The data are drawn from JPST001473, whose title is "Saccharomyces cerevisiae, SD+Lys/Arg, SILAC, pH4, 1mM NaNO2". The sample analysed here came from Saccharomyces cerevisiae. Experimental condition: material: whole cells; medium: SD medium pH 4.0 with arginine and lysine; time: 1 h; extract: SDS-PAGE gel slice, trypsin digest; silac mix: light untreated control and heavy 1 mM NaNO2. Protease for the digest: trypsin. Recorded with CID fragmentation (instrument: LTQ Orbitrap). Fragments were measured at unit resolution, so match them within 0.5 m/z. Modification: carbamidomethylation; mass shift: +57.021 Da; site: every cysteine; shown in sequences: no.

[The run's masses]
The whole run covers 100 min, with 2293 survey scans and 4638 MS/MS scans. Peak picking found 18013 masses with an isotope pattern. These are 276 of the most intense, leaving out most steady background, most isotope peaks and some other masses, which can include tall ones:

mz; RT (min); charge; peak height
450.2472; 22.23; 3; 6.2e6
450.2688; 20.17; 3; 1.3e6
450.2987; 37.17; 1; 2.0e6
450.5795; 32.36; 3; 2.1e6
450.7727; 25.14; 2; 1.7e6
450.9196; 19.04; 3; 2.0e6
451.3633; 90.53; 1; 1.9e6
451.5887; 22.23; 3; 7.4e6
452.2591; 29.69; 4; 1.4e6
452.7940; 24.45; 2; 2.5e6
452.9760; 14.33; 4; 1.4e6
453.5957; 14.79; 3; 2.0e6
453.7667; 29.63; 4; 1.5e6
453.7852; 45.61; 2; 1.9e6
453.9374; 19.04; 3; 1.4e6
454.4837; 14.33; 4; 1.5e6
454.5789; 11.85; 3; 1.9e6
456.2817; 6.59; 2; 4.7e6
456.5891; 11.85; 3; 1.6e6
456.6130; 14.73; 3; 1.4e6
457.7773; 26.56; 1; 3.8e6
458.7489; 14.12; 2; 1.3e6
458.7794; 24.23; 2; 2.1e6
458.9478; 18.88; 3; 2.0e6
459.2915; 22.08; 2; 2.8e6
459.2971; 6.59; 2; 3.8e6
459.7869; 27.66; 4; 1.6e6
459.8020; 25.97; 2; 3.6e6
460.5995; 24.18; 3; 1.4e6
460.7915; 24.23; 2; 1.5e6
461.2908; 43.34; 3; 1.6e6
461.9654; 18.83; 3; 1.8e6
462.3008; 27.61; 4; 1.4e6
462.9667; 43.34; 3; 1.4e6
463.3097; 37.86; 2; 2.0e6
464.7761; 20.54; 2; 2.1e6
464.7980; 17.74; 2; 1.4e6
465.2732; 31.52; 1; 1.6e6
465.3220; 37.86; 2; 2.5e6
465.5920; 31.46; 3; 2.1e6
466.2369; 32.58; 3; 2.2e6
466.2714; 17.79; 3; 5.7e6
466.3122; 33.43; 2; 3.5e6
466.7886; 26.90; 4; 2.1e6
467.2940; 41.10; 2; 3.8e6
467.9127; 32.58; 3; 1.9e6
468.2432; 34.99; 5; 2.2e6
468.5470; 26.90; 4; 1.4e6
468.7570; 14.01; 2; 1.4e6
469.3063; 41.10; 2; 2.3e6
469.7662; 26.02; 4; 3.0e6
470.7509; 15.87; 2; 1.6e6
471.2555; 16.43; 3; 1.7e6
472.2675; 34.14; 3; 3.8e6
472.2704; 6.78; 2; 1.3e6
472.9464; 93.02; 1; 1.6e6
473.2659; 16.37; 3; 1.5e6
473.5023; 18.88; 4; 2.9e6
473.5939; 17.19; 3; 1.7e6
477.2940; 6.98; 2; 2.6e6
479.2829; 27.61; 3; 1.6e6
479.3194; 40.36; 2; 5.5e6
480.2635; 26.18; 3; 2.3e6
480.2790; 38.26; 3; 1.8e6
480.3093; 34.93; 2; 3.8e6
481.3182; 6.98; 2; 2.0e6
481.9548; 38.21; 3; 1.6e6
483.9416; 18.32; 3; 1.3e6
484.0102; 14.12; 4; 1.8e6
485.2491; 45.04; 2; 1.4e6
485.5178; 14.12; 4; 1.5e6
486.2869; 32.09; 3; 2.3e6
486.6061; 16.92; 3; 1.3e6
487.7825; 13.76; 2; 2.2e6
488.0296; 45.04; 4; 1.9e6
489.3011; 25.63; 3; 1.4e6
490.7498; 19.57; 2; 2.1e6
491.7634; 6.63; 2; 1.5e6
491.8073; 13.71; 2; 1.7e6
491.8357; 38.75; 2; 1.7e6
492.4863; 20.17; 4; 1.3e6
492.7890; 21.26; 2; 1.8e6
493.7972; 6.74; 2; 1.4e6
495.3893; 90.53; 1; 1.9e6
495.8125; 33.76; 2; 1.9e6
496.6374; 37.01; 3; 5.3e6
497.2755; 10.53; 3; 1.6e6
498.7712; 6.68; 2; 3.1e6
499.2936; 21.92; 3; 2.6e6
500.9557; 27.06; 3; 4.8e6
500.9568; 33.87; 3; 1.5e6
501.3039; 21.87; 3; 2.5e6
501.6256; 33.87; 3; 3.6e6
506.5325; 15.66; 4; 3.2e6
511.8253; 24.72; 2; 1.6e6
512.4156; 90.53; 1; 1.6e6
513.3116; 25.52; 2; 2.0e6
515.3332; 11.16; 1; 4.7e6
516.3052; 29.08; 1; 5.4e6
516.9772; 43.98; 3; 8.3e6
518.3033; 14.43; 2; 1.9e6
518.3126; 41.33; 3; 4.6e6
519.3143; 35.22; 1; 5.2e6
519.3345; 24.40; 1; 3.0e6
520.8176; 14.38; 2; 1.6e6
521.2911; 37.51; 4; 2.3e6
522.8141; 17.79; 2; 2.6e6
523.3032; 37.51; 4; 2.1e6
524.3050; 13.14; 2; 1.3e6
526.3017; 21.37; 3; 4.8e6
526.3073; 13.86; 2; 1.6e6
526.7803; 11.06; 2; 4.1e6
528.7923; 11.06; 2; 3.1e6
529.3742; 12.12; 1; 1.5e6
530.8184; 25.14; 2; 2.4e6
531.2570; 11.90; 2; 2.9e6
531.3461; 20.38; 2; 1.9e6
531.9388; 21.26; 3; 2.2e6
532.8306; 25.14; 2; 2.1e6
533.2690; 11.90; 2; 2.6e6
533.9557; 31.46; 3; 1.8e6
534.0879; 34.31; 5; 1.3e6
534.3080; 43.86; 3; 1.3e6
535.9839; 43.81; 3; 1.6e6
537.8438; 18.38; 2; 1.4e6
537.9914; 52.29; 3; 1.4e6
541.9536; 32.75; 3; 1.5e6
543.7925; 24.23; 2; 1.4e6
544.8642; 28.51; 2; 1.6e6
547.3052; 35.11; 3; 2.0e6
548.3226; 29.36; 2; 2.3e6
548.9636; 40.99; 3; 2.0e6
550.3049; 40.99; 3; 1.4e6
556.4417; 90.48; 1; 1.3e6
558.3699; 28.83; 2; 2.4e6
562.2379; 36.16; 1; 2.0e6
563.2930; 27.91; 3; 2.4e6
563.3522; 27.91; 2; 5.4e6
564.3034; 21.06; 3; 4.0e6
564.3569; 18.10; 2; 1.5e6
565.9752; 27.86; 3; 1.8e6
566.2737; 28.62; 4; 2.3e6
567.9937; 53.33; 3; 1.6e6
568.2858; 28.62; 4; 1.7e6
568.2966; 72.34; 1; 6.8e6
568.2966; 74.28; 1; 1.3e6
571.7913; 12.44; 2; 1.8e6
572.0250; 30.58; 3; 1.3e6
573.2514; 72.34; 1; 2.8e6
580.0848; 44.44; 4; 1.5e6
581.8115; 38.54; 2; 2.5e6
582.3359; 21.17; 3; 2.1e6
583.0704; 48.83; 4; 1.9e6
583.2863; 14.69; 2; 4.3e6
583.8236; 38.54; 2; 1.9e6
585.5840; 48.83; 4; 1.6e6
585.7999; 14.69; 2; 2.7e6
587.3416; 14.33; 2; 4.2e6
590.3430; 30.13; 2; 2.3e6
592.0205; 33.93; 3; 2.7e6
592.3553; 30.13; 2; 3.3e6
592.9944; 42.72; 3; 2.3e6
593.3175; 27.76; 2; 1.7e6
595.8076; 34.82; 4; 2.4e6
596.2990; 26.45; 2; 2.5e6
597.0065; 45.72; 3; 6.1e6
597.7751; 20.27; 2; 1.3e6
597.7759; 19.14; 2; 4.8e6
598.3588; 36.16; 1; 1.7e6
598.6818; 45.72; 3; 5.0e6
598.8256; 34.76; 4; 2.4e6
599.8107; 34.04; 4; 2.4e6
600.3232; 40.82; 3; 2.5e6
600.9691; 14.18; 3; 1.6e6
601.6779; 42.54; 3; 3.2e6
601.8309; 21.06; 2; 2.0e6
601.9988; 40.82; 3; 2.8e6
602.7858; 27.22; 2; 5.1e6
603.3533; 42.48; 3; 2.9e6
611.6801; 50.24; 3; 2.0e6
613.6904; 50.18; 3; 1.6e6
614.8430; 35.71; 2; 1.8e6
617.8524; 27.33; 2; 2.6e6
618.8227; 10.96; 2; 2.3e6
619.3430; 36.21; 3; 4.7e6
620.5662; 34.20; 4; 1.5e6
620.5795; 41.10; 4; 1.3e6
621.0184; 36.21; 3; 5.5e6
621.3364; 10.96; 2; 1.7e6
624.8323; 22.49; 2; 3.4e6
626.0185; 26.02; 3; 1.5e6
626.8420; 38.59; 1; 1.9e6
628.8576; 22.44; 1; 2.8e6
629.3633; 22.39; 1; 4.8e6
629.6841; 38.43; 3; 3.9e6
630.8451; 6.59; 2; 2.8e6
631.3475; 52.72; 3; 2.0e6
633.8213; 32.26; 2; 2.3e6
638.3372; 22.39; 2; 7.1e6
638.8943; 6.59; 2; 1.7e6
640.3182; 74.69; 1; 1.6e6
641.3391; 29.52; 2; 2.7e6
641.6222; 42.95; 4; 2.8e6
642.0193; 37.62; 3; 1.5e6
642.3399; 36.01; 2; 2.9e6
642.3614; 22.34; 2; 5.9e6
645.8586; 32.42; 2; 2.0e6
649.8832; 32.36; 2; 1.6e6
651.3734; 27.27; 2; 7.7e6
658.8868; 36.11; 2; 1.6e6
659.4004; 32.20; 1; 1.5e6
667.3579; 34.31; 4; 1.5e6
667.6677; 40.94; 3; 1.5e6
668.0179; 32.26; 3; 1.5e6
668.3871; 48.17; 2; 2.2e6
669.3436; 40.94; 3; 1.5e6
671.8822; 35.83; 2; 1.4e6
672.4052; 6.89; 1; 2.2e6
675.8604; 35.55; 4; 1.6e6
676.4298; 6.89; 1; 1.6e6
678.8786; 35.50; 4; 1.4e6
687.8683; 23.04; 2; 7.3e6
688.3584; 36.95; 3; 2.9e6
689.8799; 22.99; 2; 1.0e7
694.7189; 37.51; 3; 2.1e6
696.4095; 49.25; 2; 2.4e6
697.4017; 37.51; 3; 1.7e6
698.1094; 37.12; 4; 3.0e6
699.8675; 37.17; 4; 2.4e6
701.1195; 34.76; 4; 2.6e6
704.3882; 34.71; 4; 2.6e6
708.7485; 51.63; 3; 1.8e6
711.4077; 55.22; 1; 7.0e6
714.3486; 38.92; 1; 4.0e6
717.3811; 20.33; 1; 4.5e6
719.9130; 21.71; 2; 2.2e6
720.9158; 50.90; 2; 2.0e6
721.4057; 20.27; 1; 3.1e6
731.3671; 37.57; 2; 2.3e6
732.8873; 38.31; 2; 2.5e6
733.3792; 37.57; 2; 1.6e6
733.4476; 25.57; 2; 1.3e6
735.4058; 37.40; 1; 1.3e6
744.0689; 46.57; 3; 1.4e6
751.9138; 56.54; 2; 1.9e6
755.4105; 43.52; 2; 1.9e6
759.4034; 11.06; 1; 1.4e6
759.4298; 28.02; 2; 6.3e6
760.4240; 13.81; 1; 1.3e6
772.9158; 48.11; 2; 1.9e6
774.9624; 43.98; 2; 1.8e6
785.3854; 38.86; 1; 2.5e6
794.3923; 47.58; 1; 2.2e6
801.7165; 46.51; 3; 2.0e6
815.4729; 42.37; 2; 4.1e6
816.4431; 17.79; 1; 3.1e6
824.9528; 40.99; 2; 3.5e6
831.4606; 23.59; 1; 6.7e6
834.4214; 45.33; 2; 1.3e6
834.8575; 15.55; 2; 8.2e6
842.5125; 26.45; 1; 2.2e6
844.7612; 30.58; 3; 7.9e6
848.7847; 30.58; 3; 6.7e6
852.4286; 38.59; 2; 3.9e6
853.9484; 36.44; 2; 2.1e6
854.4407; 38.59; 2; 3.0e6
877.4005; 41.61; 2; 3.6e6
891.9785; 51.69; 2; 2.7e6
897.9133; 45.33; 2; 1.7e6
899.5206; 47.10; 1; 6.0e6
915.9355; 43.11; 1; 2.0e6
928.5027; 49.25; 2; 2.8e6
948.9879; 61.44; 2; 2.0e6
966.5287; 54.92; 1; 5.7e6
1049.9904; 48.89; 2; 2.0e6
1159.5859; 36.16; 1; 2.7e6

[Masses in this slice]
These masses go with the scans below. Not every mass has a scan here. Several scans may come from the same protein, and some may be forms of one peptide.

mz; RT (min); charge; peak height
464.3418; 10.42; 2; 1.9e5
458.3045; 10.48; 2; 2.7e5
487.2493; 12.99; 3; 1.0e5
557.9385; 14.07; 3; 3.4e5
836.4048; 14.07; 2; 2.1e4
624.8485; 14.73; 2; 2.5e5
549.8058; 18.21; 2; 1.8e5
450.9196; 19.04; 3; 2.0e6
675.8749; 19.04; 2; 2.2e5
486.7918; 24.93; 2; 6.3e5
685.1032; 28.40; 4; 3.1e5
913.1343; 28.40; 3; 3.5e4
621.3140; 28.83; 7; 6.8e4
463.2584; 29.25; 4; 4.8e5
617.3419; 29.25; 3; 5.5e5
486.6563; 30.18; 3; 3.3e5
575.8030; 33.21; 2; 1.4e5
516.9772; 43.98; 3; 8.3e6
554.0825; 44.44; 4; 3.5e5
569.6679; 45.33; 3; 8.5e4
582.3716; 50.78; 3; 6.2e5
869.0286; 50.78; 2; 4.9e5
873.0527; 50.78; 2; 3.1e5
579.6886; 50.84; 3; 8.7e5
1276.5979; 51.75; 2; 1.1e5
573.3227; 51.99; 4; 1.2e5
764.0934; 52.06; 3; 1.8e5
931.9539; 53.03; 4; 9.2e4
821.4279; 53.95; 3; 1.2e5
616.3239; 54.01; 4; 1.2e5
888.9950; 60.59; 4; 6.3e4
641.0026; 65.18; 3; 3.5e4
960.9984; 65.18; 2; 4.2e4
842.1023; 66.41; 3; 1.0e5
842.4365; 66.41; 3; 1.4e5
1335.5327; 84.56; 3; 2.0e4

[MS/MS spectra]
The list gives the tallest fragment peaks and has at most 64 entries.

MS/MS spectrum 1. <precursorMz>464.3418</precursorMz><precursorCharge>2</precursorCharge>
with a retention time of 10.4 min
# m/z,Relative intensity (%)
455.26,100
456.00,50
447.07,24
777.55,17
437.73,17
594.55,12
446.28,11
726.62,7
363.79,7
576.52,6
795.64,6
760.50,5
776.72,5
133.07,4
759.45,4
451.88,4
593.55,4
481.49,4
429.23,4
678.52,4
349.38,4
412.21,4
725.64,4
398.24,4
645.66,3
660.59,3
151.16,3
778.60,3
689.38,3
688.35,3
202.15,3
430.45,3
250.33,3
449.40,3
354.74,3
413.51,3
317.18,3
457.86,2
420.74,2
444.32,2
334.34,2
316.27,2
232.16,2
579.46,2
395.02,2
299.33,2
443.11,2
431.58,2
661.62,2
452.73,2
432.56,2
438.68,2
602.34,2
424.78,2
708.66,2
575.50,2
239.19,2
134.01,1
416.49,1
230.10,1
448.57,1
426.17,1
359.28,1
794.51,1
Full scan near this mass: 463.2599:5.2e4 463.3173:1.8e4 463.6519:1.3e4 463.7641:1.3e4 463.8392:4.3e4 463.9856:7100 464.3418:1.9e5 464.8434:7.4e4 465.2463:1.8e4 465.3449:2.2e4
Ranking: {"SNK[+4.0251]IK[+4.0251]VVK[+4.0251]": "99%"}
Source protein: Large ribosomal subunit protein eL34A (RPL34A, P87262) (or a close relative)
Annotation: 151.16 -> y1, 202.15 -> b2, 250.33 -> y2, 316.27 -> b3-H2O, 317.18 -> b3-NH3, 334.34 -> b3, 349.38 -> y3, 429.23 -> b4-H2O, 455.26 -> prec-H2O++, 481.49 -> y4, 576.52 -> y5-H2O, 579.46 -> b5, 594.55 -> y5, 660.59 -> b6-H2O, 661.62 -> b6-H2O 13C, 678.52 -> b6, 726.62 -> y6, 760.50 -> b7-NH3, 777.55 -> b7, 778.60 -> b7 13C

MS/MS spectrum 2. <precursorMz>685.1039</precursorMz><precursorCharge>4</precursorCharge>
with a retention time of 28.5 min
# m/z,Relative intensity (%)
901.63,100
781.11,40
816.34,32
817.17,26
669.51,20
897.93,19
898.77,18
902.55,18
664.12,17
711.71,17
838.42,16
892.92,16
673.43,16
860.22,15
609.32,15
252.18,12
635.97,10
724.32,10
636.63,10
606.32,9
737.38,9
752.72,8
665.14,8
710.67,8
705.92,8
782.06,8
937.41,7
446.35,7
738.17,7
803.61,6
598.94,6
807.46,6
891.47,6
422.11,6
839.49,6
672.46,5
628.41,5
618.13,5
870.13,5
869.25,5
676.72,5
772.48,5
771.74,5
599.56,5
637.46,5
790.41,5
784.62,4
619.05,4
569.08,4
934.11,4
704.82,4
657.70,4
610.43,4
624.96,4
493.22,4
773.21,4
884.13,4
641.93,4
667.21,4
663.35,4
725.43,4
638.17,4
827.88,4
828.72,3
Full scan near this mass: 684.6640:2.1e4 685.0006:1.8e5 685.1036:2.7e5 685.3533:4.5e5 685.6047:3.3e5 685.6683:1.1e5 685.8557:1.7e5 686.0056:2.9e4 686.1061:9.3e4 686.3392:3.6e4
Ranking: {"M[+15.9949]SQKDLATKINEKPTVVNDYEAAR": "99%"}
Source protein: Multiprotein-bridging factor 1 (MBF1, O14467)
Annotation: 606.32 -> b5, 609.32 -> y5, 610.43 -> y5 13C, 710.67 -> b19+++, 711.71 -> y19+++, 724.32 -> y6, 725.43 -> y6 13C, 737.38 -> y13-H2O++, 752.72 -> b13++, 790.41 -> b7, 803.61 -> y14++, 838.42 -> y7, 839.49 -> y7 13C, 860.22 -> y15++, 891.47 -> b8, 937.41 -> y8

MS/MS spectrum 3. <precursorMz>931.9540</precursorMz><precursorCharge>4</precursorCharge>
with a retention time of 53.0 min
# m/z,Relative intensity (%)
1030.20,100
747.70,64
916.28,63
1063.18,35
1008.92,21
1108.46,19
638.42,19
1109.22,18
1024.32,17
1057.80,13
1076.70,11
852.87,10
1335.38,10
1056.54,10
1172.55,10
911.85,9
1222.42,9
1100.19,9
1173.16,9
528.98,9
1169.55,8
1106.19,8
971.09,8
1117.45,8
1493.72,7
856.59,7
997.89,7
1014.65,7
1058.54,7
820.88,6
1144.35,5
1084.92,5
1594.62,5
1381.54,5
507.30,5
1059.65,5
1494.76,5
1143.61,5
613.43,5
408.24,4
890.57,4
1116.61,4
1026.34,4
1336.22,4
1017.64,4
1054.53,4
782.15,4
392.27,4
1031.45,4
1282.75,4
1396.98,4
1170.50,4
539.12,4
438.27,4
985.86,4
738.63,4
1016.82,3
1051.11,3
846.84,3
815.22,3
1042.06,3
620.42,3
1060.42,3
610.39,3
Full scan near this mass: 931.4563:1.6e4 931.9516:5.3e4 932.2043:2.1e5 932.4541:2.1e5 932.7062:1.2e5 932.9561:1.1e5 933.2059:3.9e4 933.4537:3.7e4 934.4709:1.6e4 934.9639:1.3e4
Ranking: {"[-17.0265]-QGKLEVPGYVDIVKTSSGNEM[+15.9949]PPQDAEGWFYKR": "99%"}
Source protein: Small ribosomal subunit protein eS19A (RPS19A, P07280) (or a close relative)
Annotation: 392.27 -> b4-H2O, 528.98 -> y8++, 539.12 -> b5, 610.39 -> a6, 613.43 -> y4, 620.42 -> b6-H2O, 638.42 -> b6, 747.70 -> y12++, 820.88 -> y13++, 852.87 -> y22+++, 856.59 -> y6, 971.09 -> y16++, 1014.65 -> y17++, 1030.20 -> y27+++, 1054.53 -> b10, 1056.54 -> y8, 1057.80 -> y18++, 1063.18 -> y28+++, 1108.46 -> y19++, 1116.61 -> b21++, 1169.55 -> b11, 1170.50 -> b11 13C, 1172.55 -> y20++, 1222.42 -> y21++, 1282.75 -> b12, 1335.38 -> b25++, 1493.72 -> y12, 1494.76 -> y12 13C

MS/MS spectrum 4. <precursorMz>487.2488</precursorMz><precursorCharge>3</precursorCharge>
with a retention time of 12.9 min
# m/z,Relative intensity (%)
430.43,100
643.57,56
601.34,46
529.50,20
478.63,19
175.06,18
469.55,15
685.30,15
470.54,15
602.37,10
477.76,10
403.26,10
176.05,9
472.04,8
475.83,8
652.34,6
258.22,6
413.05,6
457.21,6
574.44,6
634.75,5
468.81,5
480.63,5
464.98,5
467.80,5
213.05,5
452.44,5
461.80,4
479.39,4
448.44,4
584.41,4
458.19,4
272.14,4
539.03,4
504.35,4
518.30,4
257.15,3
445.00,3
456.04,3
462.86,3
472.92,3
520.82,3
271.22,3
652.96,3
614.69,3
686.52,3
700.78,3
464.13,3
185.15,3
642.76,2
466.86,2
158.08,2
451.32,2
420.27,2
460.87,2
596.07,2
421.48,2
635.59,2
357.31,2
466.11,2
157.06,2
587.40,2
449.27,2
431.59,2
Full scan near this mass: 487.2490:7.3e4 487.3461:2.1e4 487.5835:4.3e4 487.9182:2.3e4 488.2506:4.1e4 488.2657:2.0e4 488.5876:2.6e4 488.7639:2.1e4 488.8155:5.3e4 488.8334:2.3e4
Ranking: {"RISEN[+0.9840]GQRDLDR": "98%"}
Source protein: Small ribosomal subunit protein eS19A (RPS19A, P07280) (or a close relative)
Annotation: 175.06 -> y1, 357.31 -> b3, 403.26 -> y3, 430.43 -> y7++, 472.04 -> b8++, 518.30 -> y4, 529.50 -> b9++, 601.34 -> b5, 602.37 -> b5 13C, 643.57 -> b11++

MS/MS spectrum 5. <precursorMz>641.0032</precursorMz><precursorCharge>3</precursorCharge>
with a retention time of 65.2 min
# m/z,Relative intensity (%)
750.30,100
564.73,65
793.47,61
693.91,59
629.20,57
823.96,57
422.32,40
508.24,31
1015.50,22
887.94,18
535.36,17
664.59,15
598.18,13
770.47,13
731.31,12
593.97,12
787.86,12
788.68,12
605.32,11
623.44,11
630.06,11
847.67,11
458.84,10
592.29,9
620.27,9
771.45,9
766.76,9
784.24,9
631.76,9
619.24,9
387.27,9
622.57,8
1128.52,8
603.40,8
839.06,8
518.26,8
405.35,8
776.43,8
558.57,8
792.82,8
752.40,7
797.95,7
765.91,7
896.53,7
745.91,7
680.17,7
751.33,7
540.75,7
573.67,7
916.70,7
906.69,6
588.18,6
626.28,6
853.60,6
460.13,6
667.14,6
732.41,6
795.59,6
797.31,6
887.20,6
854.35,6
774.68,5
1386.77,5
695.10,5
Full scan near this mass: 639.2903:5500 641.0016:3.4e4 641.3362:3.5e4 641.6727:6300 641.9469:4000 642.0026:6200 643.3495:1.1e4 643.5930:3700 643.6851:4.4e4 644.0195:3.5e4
Ranking: {"[+42.0106]-SDSQQSIKVLEELFQK": "99%"}
Source protein: Elongation factor 3A (YEF3, P16521)
Annotation: 405.35 -> y3-NH3, 422.32 -> y3, 458.84 -> b8++, 460.13 -> b4, 508.24 -> b9++, 518.26 -> y4-NH3, 535.36 -> y4, 564.73 -> b10++, 588.18 -> b5, 598.18 -> y15+++, 629.20 -> b11++, 664.59 -> y5, 693.91 -> b12++, 731.31 -> y12++, 750.30 -> b13++, 770.47 -> b7-H2O, 776.43 -> y6-NH3, 793.47 -> y6, 795.59 -> y13++, 823.96 -> b14++, 839.06 -> y14++, 896.53 -> y15++, 906.69 -> y7, 1015.50 -> b9, 1128.52 -> b10, 1386.77 -> b12

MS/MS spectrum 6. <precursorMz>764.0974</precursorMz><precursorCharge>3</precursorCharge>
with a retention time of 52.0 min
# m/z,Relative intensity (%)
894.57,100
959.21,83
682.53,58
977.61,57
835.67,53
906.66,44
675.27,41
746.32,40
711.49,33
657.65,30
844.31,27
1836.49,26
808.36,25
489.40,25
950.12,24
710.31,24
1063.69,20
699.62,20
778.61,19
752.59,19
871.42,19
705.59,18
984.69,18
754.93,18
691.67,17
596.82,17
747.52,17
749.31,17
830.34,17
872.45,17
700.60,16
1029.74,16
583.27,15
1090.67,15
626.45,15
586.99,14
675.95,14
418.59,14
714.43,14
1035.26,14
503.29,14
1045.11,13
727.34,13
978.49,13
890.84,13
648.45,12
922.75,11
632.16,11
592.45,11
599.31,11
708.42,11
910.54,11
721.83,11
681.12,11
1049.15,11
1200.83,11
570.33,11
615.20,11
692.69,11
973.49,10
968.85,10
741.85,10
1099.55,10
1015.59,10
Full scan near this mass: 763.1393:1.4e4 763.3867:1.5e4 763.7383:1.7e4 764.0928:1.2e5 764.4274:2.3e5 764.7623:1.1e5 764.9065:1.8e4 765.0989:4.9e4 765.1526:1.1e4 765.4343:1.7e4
Ranking: {"SASKETAPVIDTLAAGYGKILGK": "99%"}
Source protein: Large ribosomal subunit protein uL15 (RPL28, P02406)
Annotation: 418.59 -> y8++, 489.40 -> y10++, 503.29 -> b5, 596.82 -> y12++ or y18+++, 648.45 -> b13-H2O++, 657.65 -> b13++, 675.27 -> b7, 682.53 -> y20+++, 711.49 -> y21+++, 778.61 -> y7, 835.67 -> y8, 844.31 -> y17++, 871.42 -> b9, 894.57 -> y18++, 906.66 -> y9, 959.21 -> y19++, 977.61 -> y10, 978.49 -> y10 13C, 984.69 -> b10, 1035.26 -> b21-H2O++, 1063.69 -> b22-H2O++, 1090.67 -> y11, 1099.55 -> b11, 1200.83 -> b12

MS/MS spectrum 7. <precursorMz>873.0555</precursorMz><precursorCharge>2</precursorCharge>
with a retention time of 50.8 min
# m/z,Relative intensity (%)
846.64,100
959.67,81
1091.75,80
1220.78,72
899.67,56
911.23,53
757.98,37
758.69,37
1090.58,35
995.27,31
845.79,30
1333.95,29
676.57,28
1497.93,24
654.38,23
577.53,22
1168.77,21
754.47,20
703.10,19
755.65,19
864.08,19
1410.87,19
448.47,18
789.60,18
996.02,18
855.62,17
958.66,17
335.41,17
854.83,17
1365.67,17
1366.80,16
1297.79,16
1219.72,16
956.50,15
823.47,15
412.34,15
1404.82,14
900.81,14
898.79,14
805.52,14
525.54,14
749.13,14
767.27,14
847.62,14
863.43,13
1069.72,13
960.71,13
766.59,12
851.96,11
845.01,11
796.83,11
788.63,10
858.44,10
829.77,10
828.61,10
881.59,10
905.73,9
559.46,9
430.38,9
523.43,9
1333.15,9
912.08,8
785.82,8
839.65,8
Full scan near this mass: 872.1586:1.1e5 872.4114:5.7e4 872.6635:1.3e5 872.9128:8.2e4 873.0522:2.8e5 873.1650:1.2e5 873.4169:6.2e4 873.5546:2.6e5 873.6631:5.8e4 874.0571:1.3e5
Ranking: {"VLQALEK[+4.0251]IGIVEISPK[+4.0251]": "99%"}
Source protein: Small ribosomal subunit protein eS19A (RPS19A, P07280) (or a close relative)
Annotation: 335.41 -> y3, 412.34 -> b4, 430.38 -> y4-H2O, 448.47 -> y4, 525.54 -> b5, 559.46 -> y5-H2O, 577.53 -> y5, 654.38 -> b6, 676.57 -> y6, 703.10 -> y13++, 767.27 -> y14++, 789.60 -> y7, 828.61 -> y8-H2O, 846.64 -> y8, 847.62 -> y8 13C, 864.08 -> prec-H2O++, 881.59 -> b8-H2O, 899.67 -> b8, 900.81 -> b8 13C, 956.50 -> b9, 959.67 -> y9, 960.71 -> y9 13C, 1069.72 -> b10, 1091.75 -> y10, 1168.77 -> b11, 1220.78 -> y11, 1297.79 -> b12, 1333.95 -> y12, 1404.82 -> y13, 1410.87 -> b13, 1497.93 -> b14

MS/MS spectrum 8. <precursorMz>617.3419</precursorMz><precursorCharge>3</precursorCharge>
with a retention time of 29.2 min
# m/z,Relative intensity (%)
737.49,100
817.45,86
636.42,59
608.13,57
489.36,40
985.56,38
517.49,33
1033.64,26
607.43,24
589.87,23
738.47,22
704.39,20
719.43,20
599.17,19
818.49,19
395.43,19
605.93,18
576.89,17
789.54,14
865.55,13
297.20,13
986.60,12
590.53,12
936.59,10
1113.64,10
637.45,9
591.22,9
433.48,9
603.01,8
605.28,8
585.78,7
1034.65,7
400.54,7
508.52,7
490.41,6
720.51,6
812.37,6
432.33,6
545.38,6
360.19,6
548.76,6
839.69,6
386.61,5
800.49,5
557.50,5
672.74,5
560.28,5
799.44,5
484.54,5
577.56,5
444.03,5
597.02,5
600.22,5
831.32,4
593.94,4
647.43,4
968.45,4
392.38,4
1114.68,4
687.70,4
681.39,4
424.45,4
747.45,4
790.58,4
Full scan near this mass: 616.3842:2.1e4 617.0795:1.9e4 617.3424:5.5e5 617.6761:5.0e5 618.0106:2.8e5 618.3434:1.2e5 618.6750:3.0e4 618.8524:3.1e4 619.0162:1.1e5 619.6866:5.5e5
Ranking: {"ATFRNNLPAKTFGASVR": "99%"}
Source protein: Large ribosomal subunit protein eL33A (RPL33A, P05744) (or a close relative)
Annotation: 432.33 -> y4, 433.48 -> y8++, 489.36 -> y5, 490.41 -> y5 13C, 517.49 -> y10++, 557.50 -> b10++, 608.13 -> b11++, 636.42 -> y6, 637.45 -> y6 13C, 681.39 -> b12++, 704.39 -> b6, 719.43 -> y7-H2O, 737.49 -> y7, 738.47 -> y7 13C, 799.44 -> b7-H2O, 800.49 -> b7-NH3, 817.45 -> b7, 818.49 -> b7 13C, 839.69 -> y15++, 865.55 -> y8, 936.59 -> y9, 985.56 -> b9, 986.60 -> b9 13C, 1033.64 -> y10, 1034.65 -> y10 13C, 1113.64 -> b10, 1114.68 -> b10 13C

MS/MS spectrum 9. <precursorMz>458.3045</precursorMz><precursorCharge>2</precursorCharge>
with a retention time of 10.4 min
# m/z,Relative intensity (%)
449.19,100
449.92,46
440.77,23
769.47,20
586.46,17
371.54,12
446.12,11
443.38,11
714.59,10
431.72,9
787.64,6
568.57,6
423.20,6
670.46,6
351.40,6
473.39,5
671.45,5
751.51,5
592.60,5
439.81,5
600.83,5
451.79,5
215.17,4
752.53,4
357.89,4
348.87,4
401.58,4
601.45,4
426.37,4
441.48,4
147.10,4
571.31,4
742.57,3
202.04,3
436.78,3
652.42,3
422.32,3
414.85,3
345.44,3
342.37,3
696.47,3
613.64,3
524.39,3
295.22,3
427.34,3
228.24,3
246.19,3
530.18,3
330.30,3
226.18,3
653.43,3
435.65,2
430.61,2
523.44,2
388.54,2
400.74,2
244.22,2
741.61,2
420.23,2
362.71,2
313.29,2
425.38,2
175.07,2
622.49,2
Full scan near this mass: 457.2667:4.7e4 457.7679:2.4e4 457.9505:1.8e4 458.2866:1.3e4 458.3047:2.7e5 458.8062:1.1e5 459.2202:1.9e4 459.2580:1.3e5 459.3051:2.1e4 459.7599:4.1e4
Ranking: {"SNKIKVVK": "99%"}
Source protein: Large ribosomal subunit protein eL34A (RPL34A, P87262) (or a close relative)
Annotation: 147.10 -> y1, 202.04 -> b2, 228.24 -> y2-H2O, 246.19 -> y2, 330.30 -> b3, 425.38 -> b4-H2O, 443.38 -> b4, 449.19 -> prec-H2O++, 473.39 -> y4, 571.31 -> b5, 586.46 -> y5, 652.42 -> b6-H2O, 670.46 -> b6, 714.59 -> y6, 751.51 -> b7-H2O, 769.47 -> b7

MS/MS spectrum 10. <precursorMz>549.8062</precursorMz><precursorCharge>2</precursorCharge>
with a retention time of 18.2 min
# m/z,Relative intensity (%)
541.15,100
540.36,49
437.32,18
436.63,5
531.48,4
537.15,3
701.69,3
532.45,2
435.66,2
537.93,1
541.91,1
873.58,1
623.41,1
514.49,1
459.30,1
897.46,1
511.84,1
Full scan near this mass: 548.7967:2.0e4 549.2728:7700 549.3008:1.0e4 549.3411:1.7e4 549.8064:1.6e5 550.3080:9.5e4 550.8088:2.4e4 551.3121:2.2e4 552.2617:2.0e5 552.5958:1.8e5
Ranking: {"SNELPNLRR": "75%"}
Source protein: rRNA biogenesis protein RRP5 (RRP5, Q05022), if the peptide is right
Annotation: 540.36 -> prec-H2O++

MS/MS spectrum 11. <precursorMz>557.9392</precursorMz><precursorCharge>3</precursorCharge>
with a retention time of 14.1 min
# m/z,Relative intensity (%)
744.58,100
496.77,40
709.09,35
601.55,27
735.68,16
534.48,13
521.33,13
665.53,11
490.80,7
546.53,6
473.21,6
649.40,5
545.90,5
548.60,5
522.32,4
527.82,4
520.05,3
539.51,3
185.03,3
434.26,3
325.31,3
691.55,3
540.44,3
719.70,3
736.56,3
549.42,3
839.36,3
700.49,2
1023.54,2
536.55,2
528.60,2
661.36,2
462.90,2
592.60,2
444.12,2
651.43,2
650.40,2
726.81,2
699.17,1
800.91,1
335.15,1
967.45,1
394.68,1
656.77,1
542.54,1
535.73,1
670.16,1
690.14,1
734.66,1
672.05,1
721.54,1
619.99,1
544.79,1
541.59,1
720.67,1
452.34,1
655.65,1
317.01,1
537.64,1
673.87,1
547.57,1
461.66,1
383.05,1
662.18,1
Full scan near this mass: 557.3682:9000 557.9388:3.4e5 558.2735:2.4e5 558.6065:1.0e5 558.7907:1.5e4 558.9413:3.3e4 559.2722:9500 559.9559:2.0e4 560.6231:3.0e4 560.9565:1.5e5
Ranking: {"ALASKYNCDKSVCR": "99%"}
Source protein: Ubiquitin-ribosomal protein eL40A fusion protein (RPL40A, P0CH08)
Annotation: 185.03 -> b2, 434.26 -> y3, 496.77 -> y12+++, 520.05 -> y8++, 521.33 -> y4, 522.32 -> y4 13C, 534.48 -> y13+++, 601.55 -> y9++, 649.40 -> y5, 650.40 -> y5 13C, 665.53 -> y10++, 709.09 -> y11++, 735.68 -> y12-H2O++ or y12-NH3++, 744.58 -> y12++, 1023.54 -> b9

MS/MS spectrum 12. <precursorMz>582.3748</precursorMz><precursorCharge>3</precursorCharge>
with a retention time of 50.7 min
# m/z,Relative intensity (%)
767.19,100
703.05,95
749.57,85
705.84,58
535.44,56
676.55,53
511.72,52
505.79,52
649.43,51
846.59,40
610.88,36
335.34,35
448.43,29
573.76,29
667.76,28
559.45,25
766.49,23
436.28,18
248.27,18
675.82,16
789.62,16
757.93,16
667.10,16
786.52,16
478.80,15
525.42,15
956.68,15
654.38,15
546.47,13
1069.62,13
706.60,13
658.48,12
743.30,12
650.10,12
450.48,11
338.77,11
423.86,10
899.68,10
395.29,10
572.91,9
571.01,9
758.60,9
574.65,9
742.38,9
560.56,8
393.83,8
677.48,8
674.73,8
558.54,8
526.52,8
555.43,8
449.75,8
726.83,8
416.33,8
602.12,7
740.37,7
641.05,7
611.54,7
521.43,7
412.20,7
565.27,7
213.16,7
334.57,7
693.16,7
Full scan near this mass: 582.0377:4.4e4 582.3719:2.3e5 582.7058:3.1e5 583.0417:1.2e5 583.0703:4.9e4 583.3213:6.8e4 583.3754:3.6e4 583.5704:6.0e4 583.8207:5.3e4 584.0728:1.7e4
The same neutral mass as scan 7, at another charge and at about the same time. Recurring here: that scan's b9, y3, y4, y6, y7, y8, y13++ and y14++.
Ranking: {"VLQALEK[+4.0251]IGIVEISPK[+4.0251]": "99%"}
Source protein: Small ribosomal subunit protein eS19A (RPS19A, P07280) (or a close relative)
Annotation: 213.16 -> b2, 248.27 -> y2, 335.34 -> y3, 338.77 -> y6++, 393.83 -> b7++, 395.29 -> b4-NH3 or y7++, 423.86 -> y8++, 448.43 -> y4, 450.48 -> b8++, 478.80 -> b9++, 511.72 -> y14+++, 525.42 -> b5, 535.44 -> b10++, 546.47 -> y10++, 559.45 -> y5-H2O, 560.56 -> y5-H2O 13C, 602.12 -> y11-H2O++, 610.88 -> y11++, 649.43 -> b12++, 654.38 -> b6, 658.48 -> y6-H2O or y12-H2O++, 667.76 -> y12++, 676.55 -> y6, 677.48 -> y6 13C, 703.05 -> y13++, 705.84 -> b13++, 749.57 -> b14++, 767.19 -> y14++, 786.52 -> b7, 789.62 -> y7, 846.59 -> y8, 899.68 -> b8, 956.68 -> b9

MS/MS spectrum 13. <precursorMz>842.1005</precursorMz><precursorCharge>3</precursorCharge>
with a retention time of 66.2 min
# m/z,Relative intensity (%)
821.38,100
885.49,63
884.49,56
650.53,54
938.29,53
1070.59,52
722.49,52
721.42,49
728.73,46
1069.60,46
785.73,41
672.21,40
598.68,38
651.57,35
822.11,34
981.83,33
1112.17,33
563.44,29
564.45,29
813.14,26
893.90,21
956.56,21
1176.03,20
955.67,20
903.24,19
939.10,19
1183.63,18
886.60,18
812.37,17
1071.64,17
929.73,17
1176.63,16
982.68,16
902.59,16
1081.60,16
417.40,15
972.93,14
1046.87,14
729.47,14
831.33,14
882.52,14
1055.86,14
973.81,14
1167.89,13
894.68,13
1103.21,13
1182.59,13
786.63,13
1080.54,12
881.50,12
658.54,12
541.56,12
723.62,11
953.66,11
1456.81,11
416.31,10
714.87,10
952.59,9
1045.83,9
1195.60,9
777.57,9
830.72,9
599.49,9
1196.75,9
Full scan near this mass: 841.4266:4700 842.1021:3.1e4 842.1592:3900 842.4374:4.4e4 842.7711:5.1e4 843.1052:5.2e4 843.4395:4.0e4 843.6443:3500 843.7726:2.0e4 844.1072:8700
Ranking: {"PGVSVRDVAAQDFINAYASFLQR": "90%"}
Source protein: Small ribosomal subunit protein eS19A (RPS19A, P07280)
Annotation: 416.31 -> y3, 563.44 -> y4, 598.68 -> b12++, 650.53 -> y5, 672.21 -> b13++, 721.42 -> y6, 728.73 -> b14++, 785.73 -> b15++, 821.38 -> b16++, 881.50 -> b9, 884.49 -> y7, 902.59 -> b17++, 938.29 -> b18++, 952.59 -> b10, 955.67 -> y8, 981.83 -> b19++, 1069.60 -> y9, 1080.54 -> b11, 1176.03 -> b22++, 1182.59 -> y10, 1195.60 -> b12, 1196.75 -> b12 13C

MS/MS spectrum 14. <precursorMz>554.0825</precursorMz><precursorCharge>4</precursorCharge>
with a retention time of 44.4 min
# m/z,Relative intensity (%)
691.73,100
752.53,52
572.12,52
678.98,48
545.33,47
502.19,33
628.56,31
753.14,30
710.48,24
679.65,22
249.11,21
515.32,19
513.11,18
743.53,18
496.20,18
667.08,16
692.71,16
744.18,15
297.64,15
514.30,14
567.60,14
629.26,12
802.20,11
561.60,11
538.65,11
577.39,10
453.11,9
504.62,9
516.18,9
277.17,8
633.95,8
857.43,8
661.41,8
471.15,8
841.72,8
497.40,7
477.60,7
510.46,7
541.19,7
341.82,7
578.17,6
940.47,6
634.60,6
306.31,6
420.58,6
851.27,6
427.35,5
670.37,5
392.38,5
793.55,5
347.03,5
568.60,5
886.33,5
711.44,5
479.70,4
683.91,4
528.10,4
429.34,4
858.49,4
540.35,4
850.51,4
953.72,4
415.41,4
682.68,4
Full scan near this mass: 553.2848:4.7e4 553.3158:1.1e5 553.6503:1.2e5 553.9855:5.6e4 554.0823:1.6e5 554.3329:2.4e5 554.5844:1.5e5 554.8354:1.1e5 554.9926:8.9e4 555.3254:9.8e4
Ranking: {"SKLNAPVFTLLNAQKEALKK": "99%"}
Source protein: Adenine phosphoribosyltransferase 1 (APT1, P49435)
Annotation: 453.11 -> y12+++, 496.20 -> b5-H2O or y13-H2O+++, 502.19 -> y13+++, 515.32 -> y9++, 567.60 -> y15+++, 572.12 -> y10++, 628.56 -> y11++, 629.26 -> y17+++, 667.08 -> y18+++, 678.98 -> y12++, 710.48 -> b7, 711.44 -> b7 13C, 743.53 -> y13-H2O++, 752.53 -> y13++, 802.20 -> y14++, 850.51 -> y15++, 857.43 -> b8, 858.49 -> b8 13C, 940.47 -> b9-H2O

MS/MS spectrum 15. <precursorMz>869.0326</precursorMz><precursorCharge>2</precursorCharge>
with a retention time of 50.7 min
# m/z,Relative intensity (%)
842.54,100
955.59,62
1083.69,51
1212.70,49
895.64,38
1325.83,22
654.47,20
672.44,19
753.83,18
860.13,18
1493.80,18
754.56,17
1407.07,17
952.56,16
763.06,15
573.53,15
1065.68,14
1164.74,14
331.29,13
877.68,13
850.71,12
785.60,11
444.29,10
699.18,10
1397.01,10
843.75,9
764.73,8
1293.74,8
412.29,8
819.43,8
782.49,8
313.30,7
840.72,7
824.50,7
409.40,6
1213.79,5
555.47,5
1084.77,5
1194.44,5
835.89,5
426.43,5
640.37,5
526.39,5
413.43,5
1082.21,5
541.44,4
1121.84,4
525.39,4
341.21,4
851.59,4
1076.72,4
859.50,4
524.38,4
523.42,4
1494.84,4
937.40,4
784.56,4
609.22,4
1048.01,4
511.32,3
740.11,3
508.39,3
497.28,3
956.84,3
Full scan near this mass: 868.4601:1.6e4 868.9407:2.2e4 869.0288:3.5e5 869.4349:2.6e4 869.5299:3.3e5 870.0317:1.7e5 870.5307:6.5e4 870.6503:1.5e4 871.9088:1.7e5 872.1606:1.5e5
Against scan 7, this peptide measures about 8.05 Da lighter. Recurring here: that scan's b4, b5 and b6. Shifted by that mass, divided by the ion's charge: scan 7's y10 to 1083.69, y11 to 1212.70, y12 to 1325.83, y13 to 1397.01, y13++ to 699.18.
Ranking: {"VLQALEKIGIVEISPK": "99%"}
Source protein: Small ribosomal subunit protein eS19A (RPS19A, P07280) (or a close relative)
Annotation: 331.29 -> y3, 341.21 -> b3, 412.29 -> b4, 426.43 -> y4-H2O, 444.29 -> y4, 497.28 -> a5, 508.39 -> b5-NH3, 525.39 -> b5, 555.47 -> y5-H2O, 573.53 -> y5, 654.47 -> b6, 672.44 -> y6, 699.18 -> y13++, 754.56 -> a7, 763.06 -> y14++, 782.49 -> b7, 785.60 -> y7, 824.50 -> y8-H2O, 842.54 -> y8, 860.13 -> prec-H2O++, 877.68 -> b8-H2O, 895.64 -> b8, 952.56 -> b9, 955.59 -> y9, 1065.68 -> b10, 1083.69 -> y10, 1084.77 -> y10 13C, 1164.74 -> b11, 1212.70 -> y11, 1213.79 -> y11 13C, 1293.74 -> b12, 1325.83 -> y12, 1397.01 -> y13, 1493.80 -> b14, 1494.84 -> b14 13C

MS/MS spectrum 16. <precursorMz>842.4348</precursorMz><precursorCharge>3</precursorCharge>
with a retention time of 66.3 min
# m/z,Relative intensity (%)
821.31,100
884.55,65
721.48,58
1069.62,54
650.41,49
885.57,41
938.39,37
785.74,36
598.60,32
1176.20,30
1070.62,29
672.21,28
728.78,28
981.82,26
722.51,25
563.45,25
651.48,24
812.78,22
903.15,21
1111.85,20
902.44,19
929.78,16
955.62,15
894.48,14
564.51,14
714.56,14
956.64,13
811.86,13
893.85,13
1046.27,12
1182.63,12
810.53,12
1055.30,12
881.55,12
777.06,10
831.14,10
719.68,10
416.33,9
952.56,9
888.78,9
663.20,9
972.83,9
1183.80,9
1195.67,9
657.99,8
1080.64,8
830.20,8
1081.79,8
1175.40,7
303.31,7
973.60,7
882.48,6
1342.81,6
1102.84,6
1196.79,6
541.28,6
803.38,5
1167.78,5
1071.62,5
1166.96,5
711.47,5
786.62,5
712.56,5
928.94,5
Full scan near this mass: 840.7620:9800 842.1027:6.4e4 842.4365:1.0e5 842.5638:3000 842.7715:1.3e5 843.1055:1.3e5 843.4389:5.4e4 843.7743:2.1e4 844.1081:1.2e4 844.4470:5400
Against scan 13, the neutral mass is about 1.00 Da heavier. The peaks in common include scan 13's y3, y4, y5, y6, y7, y8, y9 and y10.
Ranking: {"PGVSVRDVAAQ[+0.9840]DFINAYASFLQR": "90%"}
Source protein: Small ribosomal subunit protein eS19A (RPS19A, P07280)
Annotation: 303.31 -> y2, 416.33 -> y3, 541.28 -> b11++, 563.45 -> y4, 598.60 -> b12++, 650.41 -> y5, 651.48 -> y5 13C, 711.47 -> b7, 721.48 -> y6, 722.51 -> y6 13C, 777.06 -> b15-H2O++, 785.74 -> b15++, 810.53 -> b8, 821.31 -> b16++, 881.55 -> b9, 882.48 -> b9 13C, 884.55 -> y7, 885.57 -> y7 13C, 903.15 -> b17++, 929.78 -> b18-H2O++, 938.39 -> b18++, 952.56 -> b10, 955.62 -> y8, 1069.62 -> y9, 1070.62 -> y9 13C, 1176.20 -> b22++, 1182.63 -> y10, 1183.80 -> y10 13C

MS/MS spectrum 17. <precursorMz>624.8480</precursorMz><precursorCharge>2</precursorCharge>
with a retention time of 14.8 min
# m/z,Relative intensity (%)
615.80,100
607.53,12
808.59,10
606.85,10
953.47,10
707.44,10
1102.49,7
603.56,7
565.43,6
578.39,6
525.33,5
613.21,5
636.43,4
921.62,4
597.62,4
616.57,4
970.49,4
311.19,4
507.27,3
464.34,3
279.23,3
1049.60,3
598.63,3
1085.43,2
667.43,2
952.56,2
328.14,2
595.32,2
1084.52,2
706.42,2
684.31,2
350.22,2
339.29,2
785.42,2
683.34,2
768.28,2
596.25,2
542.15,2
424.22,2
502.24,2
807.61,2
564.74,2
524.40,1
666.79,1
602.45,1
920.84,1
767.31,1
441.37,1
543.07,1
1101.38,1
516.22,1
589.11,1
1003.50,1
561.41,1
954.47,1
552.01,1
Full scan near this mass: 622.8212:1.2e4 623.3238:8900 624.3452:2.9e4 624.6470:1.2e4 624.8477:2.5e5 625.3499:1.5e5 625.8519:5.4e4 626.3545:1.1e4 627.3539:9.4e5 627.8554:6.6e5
Ranking: {"QAQLTAATNAK[+4.0251]Q": "99%"}
Source protein: Pyruvate decarboxylase isozyme 2 (PDC5, P16467) (or a close relative)
Annotation: 279.23 -> y2, 311.19 -> b3-NH3, 328.14 -> b3, 464.34 -> y4, 525.33 -> b5-NH3, 565.43 -> y5, 595.32 -> b6-H2O, 615.80 -> prec-H2O++, 636.43 -> y6, 667.43 -> b7-NH3, 707.44 -> y7, 808.59 -> y8, 921.62 -> y9, 952.56 -> b10-H2O, 953.47 -> b10-NH3, 954.47 -> b10-NH3 13C, 970.49 -> b10, 1049.60 -> y10

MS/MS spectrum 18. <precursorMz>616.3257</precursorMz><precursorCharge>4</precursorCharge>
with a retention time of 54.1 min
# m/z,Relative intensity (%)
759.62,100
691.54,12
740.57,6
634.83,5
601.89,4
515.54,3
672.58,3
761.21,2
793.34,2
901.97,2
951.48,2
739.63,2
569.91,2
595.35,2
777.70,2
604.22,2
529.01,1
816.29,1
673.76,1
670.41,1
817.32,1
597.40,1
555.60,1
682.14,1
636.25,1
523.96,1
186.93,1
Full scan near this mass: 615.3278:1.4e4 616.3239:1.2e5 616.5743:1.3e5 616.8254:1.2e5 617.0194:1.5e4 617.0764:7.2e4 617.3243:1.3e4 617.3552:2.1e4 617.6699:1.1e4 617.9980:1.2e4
Ranking: {"SVGFGLVYNSVAEAKKFEPTYR": "90%"}
Source protein: Small ribosomal subunit protein eS24A (RPS24A, P0CX31)
Annotation: 601.89 -> y15+++, 672.58 -> y17+++, 691.54 -> y18+++, 740.57 -> y19+++, 759.62 -> y20+++, 901.97 -> y15++

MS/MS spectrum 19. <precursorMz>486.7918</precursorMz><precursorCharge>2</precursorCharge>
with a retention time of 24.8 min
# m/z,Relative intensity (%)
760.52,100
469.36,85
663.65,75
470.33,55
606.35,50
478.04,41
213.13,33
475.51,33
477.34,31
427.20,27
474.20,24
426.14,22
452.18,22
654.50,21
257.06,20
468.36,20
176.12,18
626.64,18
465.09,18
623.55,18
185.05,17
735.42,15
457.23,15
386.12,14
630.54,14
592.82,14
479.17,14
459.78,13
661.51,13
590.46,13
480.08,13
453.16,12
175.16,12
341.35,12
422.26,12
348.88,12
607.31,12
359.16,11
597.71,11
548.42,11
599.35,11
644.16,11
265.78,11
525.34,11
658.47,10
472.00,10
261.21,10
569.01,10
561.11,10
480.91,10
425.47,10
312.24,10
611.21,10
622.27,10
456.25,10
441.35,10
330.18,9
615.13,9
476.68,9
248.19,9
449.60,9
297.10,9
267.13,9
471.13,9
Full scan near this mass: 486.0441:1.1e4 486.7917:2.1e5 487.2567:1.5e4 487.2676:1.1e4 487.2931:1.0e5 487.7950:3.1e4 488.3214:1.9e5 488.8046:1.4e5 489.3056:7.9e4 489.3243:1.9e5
Ranking: unassigned

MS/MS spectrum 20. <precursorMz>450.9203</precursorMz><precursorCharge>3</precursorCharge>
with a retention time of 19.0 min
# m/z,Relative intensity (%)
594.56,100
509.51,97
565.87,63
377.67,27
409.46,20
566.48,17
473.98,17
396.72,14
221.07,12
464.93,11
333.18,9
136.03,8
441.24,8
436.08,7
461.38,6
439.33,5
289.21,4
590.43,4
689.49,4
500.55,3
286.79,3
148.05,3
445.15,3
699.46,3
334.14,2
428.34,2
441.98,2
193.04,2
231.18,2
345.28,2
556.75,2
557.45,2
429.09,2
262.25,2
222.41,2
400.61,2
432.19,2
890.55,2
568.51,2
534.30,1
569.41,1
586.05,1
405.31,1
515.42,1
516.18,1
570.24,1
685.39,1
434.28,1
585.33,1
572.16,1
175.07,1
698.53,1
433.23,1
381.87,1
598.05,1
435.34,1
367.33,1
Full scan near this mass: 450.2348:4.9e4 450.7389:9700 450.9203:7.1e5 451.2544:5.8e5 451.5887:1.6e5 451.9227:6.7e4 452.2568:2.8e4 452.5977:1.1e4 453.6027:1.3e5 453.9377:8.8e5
Ranking: {"YGLAEKVEKASR": "99%"}
Source protein: Small ribosomal subunit protein eS24A (RPS24A, P0CX31)
Annotation: 136.03 -> imm Y, 193.04 -> a2, 221.07 -> b2, 231.18 -> y4++, 333.18 -> y3, 345.28 -> y6++, 377.67 -> y10+++, 396.72 -> y11+++, 409.46 -> y7++, 445.15 -> prec-H2O+++, 461.38 -> y4, 464.93 -> y8-H2O++, 473.98 -> y8++, 509.51 -> y9++, 565.87 -> y10++, 590.43 -> y5, 594.56 -> y11++, 689.49 -> y6

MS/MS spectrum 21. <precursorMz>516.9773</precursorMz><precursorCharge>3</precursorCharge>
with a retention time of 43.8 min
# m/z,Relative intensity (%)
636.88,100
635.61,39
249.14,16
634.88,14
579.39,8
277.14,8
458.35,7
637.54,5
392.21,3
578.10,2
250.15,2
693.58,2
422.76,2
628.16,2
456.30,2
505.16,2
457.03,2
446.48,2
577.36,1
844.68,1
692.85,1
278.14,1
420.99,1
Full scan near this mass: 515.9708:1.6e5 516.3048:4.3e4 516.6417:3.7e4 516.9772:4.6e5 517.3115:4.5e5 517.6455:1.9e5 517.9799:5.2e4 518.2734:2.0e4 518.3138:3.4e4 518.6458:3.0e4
Ranking: not identified

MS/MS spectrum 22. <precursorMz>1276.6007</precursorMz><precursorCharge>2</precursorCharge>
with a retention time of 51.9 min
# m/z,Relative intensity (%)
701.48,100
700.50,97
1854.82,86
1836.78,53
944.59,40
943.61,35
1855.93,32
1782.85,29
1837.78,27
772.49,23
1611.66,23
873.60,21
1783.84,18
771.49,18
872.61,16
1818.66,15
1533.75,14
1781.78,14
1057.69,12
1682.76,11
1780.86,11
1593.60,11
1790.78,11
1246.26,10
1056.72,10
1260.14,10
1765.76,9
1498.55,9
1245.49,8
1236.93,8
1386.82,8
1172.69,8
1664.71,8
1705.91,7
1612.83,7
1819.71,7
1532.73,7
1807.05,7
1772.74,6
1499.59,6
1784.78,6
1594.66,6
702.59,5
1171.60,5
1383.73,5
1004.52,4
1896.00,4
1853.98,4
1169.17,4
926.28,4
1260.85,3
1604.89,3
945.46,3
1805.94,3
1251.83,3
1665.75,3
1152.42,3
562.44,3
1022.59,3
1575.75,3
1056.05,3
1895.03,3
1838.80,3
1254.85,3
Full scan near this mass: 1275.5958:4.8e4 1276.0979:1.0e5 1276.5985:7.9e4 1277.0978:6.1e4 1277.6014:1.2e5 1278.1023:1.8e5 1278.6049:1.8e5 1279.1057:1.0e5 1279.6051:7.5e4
Ranking: unknown

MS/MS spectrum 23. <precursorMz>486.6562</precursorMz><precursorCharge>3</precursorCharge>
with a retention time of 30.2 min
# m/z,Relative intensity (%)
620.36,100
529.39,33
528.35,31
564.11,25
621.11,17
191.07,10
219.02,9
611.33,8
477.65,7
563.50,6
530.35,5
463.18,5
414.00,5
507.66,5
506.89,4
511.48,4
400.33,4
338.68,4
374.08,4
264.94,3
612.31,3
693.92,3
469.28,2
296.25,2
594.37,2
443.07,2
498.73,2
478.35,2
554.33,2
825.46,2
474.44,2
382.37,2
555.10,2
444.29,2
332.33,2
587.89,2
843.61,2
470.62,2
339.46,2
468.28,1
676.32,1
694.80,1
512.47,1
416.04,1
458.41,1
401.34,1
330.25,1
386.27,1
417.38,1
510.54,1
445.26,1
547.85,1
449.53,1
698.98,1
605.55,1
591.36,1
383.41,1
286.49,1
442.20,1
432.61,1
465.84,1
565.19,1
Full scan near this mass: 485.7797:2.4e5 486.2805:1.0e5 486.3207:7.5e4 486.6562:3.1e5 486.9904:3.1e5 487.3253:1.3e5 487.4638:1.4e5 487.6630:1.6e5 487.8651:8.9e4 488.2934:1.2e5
Ranking: {"AFLIEEQK[+4.0251]IVK[+4.0251]K[+4.0251]": "99%"}
Source protein: Large ribosomal subunit protein eL34A (RPL34A, P87262) (or a close relative)
Annotation: 191.07 -> a2, 219.02 -> b2, 338.68 -> y8+++, 443.07 -> y7++, 463.18 -> y11+++, 478.35 -> y4-NH3, 507.66 -> y8++, 564.11 -> y9++, 611.33 -> y10-H2O++, 620.36 -> y10++, 693.92 -> y11++

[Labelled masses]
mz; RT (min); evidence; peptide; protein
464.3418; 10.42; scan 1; SNK[+4.0251]IK[+4.0251]VVK[+4.0251]; RPL34A (or a close relative)
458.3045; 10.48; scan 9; SNKIKVVK; RPL34A (or a close relative)
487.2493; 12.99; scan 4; RISEN[+0.9840]GQRDLDR; RPS19A (or a close relative)
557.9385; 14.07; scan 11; ALASKYNCDKSVCR; RPL40A
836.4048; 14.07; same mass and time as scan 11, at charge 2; ALASKYNCDKSVCR; RPL40A
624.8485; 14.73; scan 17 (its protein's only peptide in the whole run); QAQLTAATNAK[+4.0251]Q; PDC5 (or a close relative) (rests on one peptide)
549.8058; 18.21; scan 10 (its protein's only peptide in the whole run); SNELPNLRR (uncertain); RRP5, if the peptide is right (rests on one peptide)
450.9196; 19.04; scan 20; YGLAEKVEKASR; RPS24A
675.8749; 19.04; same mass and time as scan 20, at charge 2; YGLAEKVEKASR; RPS24A
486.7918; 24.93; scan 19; unknown; -
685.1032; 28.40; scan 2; M[+15.9949]SQKDLATKINEKPTVVNDYEAAR; MBF1
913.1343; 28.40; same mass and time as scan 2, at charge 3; M[+15.9949]SQKDLATKINEKPTVVNDYEAAR; MBF1
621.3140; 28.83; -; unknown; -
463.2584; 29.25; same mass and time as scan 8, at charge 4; ATFRNNLPAKTFGASVR; RPL33A (or a close relative)
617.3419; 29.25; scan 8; ATFRNNLPAKTFGASVR; RPL33A (or a close relative)
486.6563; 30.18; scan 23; AFLIEEQK[+4.0251]IVK[+4.0251]K[+4.0251]; RPL34A (or a close relative)
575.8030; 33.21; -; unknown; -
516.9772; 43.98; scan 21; unknown; -
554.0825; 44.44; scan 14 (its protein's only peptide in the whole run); SKLNAPVFTLLNAQKEALKK; APT1 (rests on one peptide)
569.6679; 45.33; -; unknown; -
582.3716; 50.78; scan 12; VLQALEK[+4.0251]IGIVEISPK[+4.0251]; RPS19A (or a close relative)
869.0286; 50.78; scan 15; VLQALEKIGIVEISPK; RPS19A (or a close relative)
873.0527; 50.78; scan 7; VLQALEK[+4.0251]IGIVEISPK[+4.0251]; RPS19A (or a close relative)
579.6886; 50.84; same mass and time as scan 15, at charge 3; VLQALEKIGIVEISPK; RPS19A (or a close relative)
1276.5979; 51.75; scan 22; unknown; -
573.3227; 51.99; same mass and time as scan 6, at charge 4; SASKETAPVIDTLAAGYGKILGK; RPL28
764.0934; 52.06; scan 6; SASKETAPVIDTLAAGYGKILGK; RPL28
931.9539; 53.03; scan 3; [-17.0265]-QGKLEVPGYVDIVKTSSGNEM[+15.9949]PPQDAEGWFYKR; RPS19A (or a close relative)
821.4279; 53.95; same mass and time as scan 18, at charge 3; SVGFGLVYNSVAEAKKFEPTYR; RPS24A
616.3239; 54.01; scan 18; SVGFGLVYNSVAEAKKFEPTYR; RPS24A
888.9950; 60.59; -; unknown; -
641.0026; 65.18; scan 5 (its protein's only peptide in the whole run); [+42.0106]-SDSQQSIKVLEELFQK; YEF3 (rests on one peptide)
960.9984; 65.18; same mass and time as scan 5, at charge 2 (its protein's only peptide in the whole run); [+42.0106]-SDSQQSIKVLEELFQK; YEF3 (rests on one peptide)
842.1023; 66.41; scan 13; PGVSVRDVAAQDFINAYASFLQR; RPS19A
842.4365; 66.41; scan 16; PGVSVRDVAAQ[+0.9840]DFINAYASFLQR; RPS19A
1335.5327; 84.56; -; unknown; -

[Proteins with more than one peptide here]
- Scans 1, 9 and 23: 2 peptides of Large ribosomal subunit protein eL34A (RPL34A, P87262). These scans cover residues 17-24 and 92-103 of its 121 residues. Each could also come from a close relative.
- Scans 3, 4, 7, 12, 13, 15 and 16: 4 peptides of Small ribosomal subunit protein eS19A (RPS19A, P07280). These scans cover residues 2-57, 104-119 and 123-134 of its 144 residues. 3 of the peptides could also come from a close relative.
- Scans 18 and 20: 2 peptides of Small ribosomal subunit protein eS24A (RPS24A, P0CX31). These scans cover residues 69-90 and 94-105 of its 135 residues.